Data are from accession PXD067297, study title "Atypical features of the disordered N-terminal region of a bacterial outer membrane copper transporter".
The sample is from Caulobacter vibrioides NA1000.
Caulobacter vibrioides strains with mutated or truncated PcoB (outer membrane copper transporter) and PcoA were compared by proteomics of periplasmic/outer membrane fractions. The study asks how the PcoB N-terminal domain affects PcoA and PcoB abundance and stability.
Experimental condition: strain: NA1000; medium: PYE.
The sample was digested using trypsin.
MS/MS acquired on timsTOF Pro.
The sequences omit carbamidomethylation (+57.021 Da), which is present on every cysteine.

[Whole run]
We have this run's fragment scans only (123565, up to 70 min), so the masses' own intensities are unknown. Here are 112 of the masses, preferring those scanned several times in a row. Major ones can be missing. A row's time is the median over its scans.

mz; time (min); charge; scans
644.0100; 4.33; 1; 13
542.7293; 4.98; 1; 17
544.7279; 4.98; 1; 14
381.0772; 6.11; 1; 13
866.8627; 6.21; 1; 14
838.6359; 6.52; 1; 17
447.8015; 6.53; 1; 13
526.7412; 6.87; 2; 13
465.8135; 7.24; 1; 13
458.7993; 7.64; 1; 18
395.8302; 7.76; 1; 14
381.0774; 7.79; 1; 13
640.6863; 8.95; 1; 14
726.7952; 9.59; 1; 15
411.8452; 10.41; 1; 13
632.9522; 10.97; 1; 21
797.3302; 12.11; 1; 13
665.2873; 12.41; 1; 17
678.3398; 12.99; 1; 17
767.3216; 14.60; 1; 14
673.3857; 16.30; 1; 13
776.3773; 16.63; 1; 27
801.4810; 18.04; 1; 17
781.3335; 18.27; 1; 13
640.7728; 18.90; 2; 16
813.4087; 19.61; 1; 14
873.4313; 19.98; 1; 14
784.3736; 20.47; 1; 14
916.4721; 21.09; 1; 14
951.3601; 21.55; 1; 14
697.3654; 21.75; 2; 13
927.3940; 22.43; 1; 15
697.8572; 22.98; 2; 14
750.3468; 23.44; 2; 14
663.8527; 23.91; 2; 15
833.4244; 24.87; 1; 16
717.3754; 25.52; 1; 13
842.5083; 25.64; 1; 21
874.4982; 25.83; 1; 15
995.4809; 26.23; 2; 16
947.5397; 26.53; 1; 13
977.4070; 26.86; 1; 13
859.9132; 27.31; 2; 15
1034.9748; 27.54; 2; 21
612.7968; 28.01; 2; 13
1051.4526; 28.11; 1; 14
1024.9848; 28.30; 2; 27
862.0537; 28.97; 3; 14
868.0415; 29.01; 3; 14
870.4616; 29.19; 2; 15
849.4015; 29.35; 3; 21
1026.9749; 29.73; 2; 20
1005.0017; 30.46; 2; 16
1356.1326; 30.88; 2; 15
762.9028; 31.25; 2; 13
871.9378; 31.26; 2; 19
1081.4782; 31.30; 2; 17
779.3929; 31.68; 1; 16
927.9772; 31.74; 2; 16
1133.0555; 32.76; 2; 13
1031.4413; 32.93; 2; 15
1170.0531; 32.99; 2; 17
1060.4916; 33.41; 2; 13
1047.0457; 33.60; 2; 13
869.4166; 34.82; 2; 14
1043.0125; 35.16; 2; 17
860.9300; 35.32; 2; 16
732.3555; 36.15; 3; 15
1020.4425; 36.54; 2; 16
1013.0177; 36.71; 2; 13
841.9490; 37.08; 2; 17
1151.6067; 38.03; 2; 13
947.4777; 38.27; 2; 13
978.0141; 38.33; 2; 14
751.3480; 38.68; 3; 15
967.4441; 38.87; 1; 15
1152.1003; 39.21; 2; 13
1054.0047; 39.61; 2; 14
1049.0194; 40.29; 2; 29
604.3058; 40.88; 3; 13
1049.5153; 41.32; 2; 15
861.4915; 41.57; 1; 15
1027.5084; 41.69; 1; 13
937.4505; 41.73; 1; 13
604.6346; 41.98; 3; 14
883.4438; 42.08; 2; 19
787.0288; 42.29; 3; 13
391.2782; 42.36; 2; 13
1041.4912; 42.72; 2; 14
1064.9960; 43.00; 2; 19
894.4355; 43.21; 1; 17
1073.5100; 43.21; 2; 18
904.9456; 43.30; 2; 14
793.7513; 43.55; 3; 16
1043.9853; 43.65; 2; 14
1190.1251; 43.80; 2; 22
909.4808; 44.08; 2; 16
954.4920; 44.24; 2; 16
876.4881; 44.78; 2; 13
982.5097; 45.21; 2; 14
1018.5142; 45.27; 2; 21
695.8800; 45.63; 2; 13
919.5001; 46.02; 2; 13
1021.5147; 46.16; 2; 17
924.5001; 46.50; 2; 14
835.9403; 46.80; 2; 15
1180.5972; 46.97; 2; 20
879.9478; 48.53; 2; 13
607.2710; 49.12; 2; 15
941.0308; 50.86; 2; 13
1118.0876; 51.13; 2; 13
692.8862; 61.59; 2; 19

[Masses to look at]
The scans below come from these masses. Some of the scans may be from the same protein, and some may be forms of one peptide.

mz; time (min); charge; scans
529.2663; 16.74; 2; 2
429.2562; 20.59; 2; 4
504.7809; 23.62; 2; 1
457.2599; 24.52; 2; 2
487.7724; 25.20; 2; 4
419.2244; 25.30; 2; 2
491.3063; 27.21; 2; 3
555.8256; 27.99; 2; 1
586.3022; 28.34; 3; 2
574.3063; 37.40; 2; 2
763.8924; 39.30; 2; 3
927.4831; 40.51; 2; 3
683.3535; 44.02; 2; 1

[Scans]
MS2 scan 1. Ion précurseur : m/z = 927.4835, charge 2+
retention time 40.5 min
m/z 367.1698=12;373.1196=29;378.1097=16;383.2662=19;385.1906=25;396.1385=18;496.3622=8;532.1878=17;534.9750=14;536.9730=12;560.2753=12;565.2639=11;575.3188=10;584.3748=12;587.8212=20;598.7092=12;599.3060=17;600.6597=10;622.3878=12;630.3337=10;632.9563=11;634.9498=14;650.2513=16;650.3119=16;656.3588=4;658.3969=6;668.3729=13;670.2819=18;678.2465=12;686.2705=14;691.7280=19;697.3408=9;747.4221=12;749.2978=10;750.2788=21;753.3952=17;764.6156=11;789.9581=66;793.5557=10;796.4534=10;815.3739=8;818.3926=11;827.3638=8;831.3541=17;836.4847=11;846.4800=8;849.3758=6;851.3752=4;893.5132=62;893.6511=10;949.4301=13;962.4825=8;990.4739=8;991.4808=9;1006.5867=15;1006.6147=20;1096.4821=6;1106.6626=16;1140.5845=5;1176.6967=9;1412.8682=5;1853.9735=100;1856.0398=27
What each peak is:
- y8, 836.4847
- y9 +G, 893.5132
- y10 +L, 1006.6147
- y12 +AV, 1176.6967
- y16^2+, 789.9581
- b3 +CDP, 373.1196
- b6 +ASF, 678.2465
- b7 +A, 749.2978
- y6-H2O, 584.3748
Likeliest peptide: CDPASFAVLGPHTVALAK (confidence 0.90)

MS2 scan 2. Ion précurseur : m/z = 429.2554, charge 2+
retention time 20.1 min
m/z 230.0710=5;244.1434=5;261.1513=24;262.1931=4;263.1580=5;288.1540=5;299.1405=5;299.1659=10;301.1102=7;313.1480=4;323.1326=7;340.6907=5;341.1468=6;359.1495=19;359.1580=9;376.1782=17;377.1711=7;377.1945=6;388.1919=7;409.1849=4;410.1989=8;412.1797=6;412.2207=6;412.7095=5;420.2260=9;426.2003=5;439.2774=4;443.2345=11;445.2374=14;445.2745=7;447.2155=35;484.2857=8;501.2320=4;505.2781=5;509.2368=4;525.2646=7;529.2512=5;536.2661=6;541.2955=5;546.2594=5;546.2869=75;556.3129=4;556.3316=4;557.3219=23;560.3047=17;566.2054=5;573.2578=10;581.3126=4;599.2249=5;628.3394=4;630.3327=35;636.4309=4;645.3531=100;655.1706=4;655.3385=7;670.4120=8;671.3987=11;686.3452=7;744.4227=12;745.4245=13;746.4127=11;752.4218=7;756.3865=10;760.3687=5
What each peak is:
- y2 +NK, 261.1513
- y3 +D, 376.1782
- y4 +A, 447.2155
- y5 +V, 546.2869
- y6 +V, 645.3531
- y7 +V, 744.4227
- y3-NH3, 359.1580
- y5-NH3, 529.2512
- y6-NH3, 628.3394
- int ADN, 301.1102
Likeliest peptide: IVVVADNK (confidence 0.99)

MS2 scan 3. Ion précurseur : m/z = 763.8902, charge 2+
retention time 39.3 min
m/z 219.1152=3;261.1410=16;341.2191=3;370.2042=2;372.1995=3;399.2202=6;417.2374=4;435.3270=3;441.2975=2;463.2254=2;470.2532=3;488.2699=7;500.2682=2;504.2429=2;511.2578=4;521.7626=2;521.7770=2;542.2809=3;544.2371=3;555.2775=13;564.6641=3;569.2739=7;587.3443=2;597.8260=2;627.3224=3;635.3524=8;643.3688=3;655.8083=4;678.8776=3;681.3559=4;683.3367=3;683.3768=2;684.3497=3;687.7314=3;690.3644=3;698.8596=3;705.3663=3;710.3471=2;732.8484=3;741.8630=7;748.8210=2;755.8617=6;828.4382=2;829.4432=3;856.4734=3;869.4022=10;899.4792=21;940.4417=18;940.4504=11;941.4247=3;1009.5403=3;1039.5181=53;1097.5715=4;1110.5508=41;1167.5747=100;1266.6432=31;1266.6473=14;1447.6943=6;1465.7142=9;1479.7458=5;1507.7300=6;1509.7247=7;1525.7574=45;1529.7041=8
What each peak is:
- y2 +LE, 261.1410
- y4 +GV, 417.2374
- y5 +A, 488.2699
- y6 +V, 587.3443
- b7, 683.3367
- b9 +DA, 869.4022
- b10 +A, 940.4504
- b11 +V, 1039.5181
- b12 +A, 1110.5508
- b13 +G, 1167.5747
- b14 +V, 1266.6432
- b15^2+ +L, 690.3644
- y4-H2O, 399.2202
- y5-H2O, 470.2532
- b11-H2O^2+, 511.2578
- b15-H2O^2+, 681.3559
- int AGVL, 341.2191
Likeliest peptide: RGSPADVDAAVAGVLE (confidence 0.99)

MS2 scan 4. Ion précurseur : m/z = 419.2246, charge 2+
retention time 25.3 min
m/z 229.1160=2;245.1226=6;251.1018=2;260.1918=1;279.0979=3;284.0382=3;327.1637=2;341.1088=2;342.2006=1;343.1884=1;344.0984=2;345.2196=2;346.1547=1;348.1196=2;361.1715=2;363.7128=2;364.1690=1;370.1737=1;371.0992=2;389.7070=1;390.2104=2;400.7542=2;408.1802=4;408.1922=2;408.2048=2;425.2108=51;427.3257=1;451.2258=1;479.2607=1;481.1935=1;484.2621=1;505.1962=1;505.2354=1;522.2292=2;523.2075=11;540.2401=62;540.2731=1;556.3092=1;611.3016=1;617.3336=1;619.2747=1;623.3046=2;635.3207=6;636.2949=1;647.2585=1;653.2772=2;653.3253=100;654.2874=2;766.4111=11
What each peak is:
- y3 +YSR, 425.2108
- y4 +D, 540.2401
- y5 +L, 653.3253
- y5^2+, 327.1637
- y6 +L, 766.4111
- y2-NH3, 245.1226
- y3-NH3, 408.1922
- y4-H2O, 522.2292
- y4-NH3, 523.2075
- y5-H2O, 635.3207
- y5-NH3, 636.2949
- int LD, 229.1160
- int YS, 251.1018
- int DY, 279.0979
- int LLD, 342.2006
Likeliest peptide: ALLDYSR (confidence 0.99)

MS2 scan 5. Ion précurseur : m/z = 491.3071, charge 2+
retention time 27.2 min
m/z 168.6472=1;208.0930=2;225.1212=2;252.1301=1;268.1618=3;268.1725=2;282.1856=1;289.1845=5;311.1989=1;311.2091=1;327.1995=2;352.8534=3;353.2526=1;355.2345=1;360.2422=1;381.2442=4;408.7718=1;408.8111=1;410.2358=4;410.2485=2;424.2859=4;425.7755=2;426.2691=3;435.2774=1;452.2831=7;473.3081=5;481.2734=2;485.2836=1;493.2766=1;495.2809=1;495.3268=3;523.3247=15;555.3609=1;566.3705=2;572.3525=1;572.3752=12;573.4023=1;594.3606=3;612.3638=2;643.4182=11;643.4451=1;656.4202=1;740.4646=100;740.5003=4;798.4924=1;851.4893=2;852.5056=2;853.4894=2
What each peak is:
- y3 +AAK, 289.1845
- y5 +LA, 473.3081
- y6 +V, 572.3752
- y7 +A, 643.4182
- y8 +P, 740.4646
- b4, 410.2358
- y6-NH3, 555.3609
- y9-NH3, 851.4893
- b2-NH3, 225.1212
- a3, 311.2091
- int LAAA, 327.1995
- int AVLA, 355.2345
- int PAVLA, 452.2831
- int PAVLAA, 523.3247
Likeliest peptide: LQPAVLAAAK (confidence 0.99)

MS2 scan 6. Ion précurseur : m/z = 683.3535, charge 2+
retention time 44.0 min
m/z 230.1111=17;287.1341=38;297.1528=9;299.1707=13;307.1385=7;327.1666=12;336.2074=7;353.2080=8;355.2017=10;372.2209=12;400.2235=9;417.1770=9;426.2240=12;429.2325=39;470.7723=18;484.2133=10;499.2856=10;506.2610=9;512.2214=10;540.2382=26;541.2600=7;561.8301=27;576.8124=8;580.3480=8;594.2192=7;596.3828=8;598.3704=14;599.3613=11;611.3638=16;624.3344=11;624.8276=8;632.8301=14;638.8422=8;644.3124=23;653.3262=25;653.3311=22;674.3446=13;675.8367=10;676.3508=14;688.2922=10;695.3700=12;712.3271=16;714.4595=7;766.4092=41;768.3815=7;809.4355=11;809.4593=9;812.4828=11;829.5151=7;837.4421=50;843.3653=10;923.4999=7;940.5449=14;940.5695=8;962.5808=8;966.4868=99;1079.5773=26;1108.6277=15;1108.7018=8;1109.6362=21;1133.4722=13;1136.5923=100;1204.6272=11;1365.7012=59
Against scan 4, this peptide measures about 528.26 Da heavier. Recurring here: scan 4's y4, y5 and y6.
What each peak is:
- y4, 540.2382
- y5 +L, 653.3262
- y6 +L, 766.4092
- y7 +A, 837.4421
- y8 +E, 966.4868
- y9 +I, 1079.5773
- y10 +G, 1136.5923
- y11^2+ +Q, 632.8301
- b2 +TQ, 230.1111
- b3 +G, 287.1341
- b4 +I, 400.2235
- b7-H2O, 695.3700
- b8-NH3, 809.4355
- b9-H2O, 923.4999
- a4, 372.2209
- precursor-H2O^2+, 674.3446
- precursor, 1365.7012
- int QGI, 299.1707
Likeliest peptide: TQGIEALLDYSR (confidence 0.99)

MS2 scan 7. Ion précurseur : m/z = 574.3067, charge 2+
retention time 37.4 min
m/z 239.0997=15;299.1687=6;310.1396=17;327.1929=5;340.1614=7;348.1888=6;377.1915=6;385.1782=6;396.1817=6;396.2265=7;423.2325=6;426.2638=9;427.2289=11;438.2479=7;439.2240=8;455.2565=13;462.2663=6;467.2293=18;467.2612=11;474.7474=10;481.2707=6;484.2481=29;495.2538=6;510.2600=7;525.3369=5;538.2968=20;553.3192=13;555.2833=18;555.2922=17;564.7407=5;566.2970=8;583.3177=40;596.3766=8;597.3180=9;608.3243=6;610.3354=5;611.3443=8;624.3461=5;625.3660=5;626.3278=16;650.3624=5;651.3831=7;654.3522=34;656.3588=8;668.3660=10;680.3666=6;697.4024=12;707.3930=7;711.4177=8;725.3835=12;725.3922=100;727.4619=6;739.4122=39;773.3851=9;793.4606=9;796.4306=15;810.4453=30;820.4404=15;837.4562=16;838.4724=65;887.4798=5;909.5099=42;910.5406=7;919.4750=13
What each peak is:
- y2 +YG, 239.0997
- y3 +A, 310.1396
- b6, 484.2481
- b7 +V, 583.3177
- b8 +A, 654.3522
- b9 +A, 725.3922
- b10 +L, 838.4724
- b11 +A, 909.5099
- b5-NH3, 396.1817
- b7-NH3, 566.2970
- int QAV, 299.1687
- int LAY, 348.1888
Likeliest peptide: VGGAQAVAALAYG (confidence 0.99)

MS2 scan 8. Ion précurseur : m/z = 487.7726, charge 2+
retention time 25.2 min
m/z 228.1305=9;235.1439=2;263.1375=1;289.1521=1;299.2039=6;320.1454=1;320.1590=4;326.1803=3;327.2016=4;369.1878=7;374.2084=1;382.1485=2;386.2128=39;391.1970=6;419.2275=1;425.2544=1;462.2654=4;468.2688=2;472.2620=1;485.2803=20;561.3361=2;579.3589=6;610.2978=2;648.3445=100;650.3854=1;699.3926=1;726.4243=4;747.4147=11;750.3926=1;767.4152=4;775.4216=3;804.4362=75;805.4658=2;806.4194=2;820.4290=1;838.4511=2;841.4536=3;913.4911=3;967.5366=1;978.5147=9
What each peak is:
- y4, 386.2128
- y5 +V, 485.2803
- y6 +Y, 648.3445
- y7 +V, 747.4147
- y7^2+, 374.2084
- y8 +G, 804.4362
- b3 +AVG, 228.1305
- b4 +V, 327.2016
- y4-NH3, 369.1878
- a4, 299.2039
- int VY-CO, 235.1439
- int VY, 263.1375
- int GVY, 320.1590
- int VGVY, 419.2275
Likeliest peptide: AVGVYVPGGR (confidence 0.99)

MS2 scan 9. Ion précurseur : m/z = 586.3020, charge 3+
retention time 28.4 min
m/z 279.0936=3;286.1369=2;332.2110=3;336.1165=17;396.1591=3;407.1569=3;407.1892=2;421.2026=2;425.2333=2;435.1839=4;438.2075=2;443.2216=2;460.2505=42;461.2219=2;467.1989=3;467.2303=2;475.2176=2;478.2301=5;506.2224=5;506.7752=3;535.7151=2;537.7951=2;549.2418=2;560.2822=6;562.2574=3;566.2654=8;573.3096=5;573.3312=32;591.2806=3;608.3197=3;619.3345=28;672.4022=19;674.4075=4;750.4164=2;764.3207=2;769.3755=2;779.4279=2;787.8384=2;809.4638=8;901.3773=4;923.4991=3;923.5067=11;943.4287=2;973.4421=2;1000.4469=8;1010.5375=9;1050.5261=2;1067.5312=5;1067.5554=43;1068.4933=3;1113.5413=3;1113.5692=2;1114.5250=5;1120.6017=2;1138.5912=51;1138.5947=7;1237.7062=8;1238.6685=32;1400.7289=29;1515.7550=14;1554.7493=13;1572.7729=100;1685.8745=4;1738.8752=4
What each peak is:
- y4, 460.2505
- y5 +L, 573.3312
- y6 +V, 672.4022
- y7 +H, 809.4638
- y8 +N, 923.5067
- y9 +S, 1010.5375
- y10 +G, 1067.5554
- y11 +A, 1138.5947
- y12^2+ +V, 619.3345
- y13 +Y, 1400.7289
- y14 +D, 1515.7550
- y15 +G, 1572.7729
- y4-NH3, 443.2216
- y10-NH3, 1050.5261
- y15-H2O, 1554.7493
- int IGD, 286.1369
- int GDY, 336.1165
- int GSNH, 396.1591
- int GDYV, 435.1839
- int SNHV, 438.2075
Likeliest peptide: AIGDYVAGSNHVLPTSR (confidence 0.99)

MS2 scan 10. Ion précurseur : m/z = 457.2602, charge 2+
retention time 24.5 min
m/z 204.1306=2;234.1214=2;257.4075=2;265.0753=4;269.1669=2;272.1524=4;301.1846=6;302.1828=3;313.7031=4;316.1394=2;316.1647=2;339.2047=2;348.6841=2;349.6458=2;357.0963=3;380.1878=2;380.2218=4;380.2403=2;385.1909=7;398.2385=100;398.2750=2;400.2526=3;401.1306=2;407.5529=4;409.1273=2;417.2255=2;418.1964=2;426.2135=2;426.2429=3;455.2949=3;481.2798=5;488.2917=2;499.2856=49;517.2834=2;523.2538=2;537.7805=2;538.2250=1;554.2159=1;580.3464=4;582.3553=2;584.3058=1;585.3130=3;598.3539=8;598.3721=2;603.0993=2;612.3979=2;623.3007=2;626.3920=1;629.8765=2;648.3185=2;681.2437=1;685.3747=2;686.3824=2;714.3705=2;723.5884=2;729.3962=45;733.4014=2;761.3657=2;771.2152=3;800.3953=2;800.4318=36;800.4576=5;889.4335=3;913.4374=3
What each peak is:
- y2 +GK, 204.1306
- y3 +P, 301.1846
- y4 +P, 398.2385
- y5 +T, 499.2856
- y6 +V, 598.3539
- y7 +M, 729.3962
- y8 +A, 800.4318
- b3 +IAM, 316.1647
- y5-H2O, 481.2798
- y6-H2O, 580.3464
Likeliest peptide: IAMVTPPGK (confidence 0.99)

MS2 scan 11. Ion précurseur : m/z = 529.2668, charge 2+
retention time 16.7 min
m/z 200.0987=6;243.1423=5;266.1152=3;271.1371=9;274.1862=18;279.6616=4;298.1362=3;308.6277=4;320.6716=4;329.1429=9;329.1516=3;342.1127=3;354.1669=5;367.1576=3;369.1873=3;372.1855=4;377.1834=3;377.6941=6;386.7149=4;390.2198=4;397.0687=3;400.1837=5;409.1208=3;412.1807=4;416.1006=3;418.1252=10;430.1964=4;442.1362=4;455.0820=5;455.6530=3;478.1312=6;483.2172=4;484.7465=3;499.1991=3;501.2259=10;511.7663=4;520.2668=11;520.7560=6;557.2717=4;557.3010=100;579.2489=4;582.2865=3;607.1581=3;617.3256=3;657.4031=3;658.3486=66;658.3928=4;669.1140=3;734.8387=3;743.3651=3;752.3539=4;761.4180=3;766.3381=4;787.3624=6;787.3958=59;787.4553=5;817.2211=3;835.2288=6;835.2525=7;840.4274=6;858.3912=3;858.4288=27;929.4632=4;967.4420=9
What each peak is:
- y2 +VR, 274.1862
- y5 +PAD, 557.3010
- y6 +T, 658.3486
- y7 +E, 787.3958
- y8 +A, 858.4288
- y9 +A, 929.4632
- b4, 271.1371
- b5 +E, 400.1837
- b6 +T, 501.2259
- y3-NH3, 372.1855
- y6-H2O^2+, 320.6716
- y10-H2O^2+, 484.7465
- b6-H2O, 483.2172
- b9-H2O, 766.3381
- a4, 243.1423
- precursor-NH3^2+, 520.7560
- int GAAE, 329.1429
Likeliest peptide: AGAAETPADVR (confidence 0.99)

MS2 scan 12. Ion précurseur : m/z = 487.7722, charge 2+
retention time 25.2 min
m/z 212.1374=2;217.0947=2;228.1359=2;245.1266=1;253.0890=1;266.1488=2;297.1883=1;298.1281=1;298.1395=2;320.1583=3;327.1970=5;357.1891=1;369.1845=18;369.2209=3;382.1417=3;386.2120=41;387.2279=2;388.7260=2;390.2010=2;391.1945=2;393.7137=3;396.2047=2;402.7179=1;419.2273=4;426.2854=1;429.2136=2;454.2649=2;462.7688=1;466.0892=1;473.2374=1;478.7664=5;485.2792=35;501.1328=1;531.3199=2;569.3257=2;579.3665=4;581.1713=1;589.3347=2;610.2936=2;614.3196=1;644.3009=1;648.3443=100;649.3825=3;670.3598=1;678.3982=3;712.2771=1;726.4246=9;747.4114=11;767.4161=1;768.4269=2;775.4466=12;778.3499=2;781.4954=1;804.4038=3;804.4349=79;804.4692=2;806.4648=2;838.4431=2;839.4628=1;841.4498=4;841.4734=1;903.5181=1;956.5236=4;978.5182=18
Same precursor as scan 8 and at about the same time. Recurring here: scan 8's b3, b4, y4, y5, y6, y7 and y8.
What each peak is:
- y4, 386.2120
- y5 +V, 485.2792
- y6 +Y, 648.3443
- y7 +V, 747.4114
- y8 +G, 804.4349
- y8^2+, 402.7179
- y9 +V, 903.5181
- b3 +AVG, 228.1359
- b4 +V, 327.1970
- b6 +YV, 589.3347
- y4-NH3, 369.1845
- precursor-H2O^2+, 478.7664
- int GVY, 320.1583
- int VGVY, 419.2273
Likeliest peptide: AVGVYVPGGR (confidence 0.99)

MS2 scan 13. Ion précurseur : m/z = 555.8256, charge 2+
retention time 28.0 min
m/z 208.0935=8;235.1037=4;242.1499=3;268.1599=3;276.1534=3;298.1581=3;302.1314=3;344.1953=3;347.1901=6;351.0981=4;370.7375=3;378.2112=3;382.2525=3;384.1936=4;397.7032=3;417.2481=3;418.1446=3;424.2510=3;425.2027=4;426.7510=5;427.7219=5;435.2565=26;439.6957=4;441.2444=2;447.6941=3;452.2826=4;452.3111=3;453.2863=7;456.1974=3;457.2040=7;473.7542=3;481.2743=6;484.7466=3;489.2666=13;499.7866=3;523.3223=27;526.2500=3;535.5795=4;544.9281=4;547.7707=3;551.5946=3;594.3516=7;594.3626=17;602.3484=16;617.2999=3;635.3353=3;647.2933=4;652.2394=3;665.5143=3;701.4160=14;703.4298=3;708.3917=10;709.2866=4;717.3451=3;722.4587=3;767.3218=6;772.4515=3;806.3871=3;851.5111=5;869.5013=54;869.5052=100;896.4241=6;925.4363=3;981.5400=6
Relative to scan 5, this peptide measures about 129.04 Da heavier. Shifted by that mass: that scan's y5 to 602.3484 (y6 here), y6 to 701.4160 (y7 here), y7 to 772.4515 (y8 here), y8 to 869.5052 (y9 here).
What each peak is:
- y2 +KE, 276.1534
- y3 +A, 347.1901
- y5 +AA, 489.2666
- y6 +L, 602.3484
- y7 +V, 701.4160
- y8 +A, 772.4515
- y9 +P, 869.5052
- y9^2+, 435.2565
- b2 +LQ, 242.1499
- int PAVLA, 452.2826
- int PAVLAA, 523.3223
Likeliest peptide: LQPAVLAAAKE (confidence 0.99)

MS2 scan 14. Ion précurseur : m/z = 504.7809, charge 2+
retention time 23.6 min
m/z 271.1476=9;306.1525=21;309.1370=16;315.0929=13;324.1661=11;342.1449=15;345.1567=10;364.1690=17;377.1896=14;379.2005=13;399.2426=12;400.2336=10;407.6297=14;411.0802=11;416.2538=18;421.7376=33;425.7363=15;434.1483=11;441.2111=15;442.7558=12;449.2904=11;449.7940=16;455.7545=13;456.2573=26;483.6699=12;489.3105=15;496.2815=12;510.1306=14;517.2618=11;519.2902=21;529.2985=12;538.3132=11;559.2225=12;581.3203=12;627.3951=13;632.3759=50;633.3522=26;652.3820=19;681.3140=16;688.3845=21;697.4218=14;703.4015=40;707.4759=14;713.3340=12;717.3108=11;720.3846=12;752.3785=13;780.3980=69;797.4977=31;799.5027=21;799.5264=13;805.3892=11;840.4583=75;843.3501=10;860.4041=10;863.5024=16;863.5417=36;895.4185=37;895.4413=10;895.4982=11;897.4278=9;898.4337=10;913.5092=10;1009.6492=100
What each peak is:
- y5, 519.2902
- y6 +L, 632.3759
- y7 +A, 703.4015
- y8 +H, 840.4583
- y9^2+ +A, 456.2573
- b3 +PAH, 306.1525
- b4 +A, 377.1896
Likeliest peptide: PAHALSASVR (confidence 0.99)

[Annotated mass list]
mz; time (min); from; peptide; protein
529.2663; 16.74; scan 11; AGAAETPADVR; hisD
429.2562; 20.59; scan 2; IVVVADNK; hisD
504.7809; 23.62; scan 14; PAHALSASVR; hisD
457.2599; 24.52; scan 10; IAMVTPPGK; hisD
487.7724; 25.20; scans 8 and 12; AVGVYVPGGR; hisD
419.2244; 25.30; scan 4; ALLDYSR; hisD
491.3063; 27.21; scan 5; LQPAVLAAAK; hisD
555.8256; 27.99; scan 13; LQPAVLAAAKE; hisD
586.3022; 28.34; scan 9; AIGDYVAGSNHVLPTSR; hisD
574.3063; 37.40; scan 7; VGGAQAVAALAYG; hisD
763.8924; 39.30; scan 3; RGSPADVDAAVAGVLE; hisD
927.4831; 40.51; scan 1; CDPASFAVLGPHTVALAK; hisD
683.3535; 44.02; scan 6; TQGIEALLDYSR; hisD

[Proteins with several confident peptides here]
- Scans 1, 2, 3, 4, 5, 6, 7, 8, 9, 10, 11, 12, 13 and 14: 13 peptides of Histidinol dehydrogenase (hisD, Q9A5V1). These scans cover residues 23-38, 42-53, 74-84, 125-134, 156-175, 184-196, 236-243, 354-370, 392-409 and 414-423 of its 428 residues.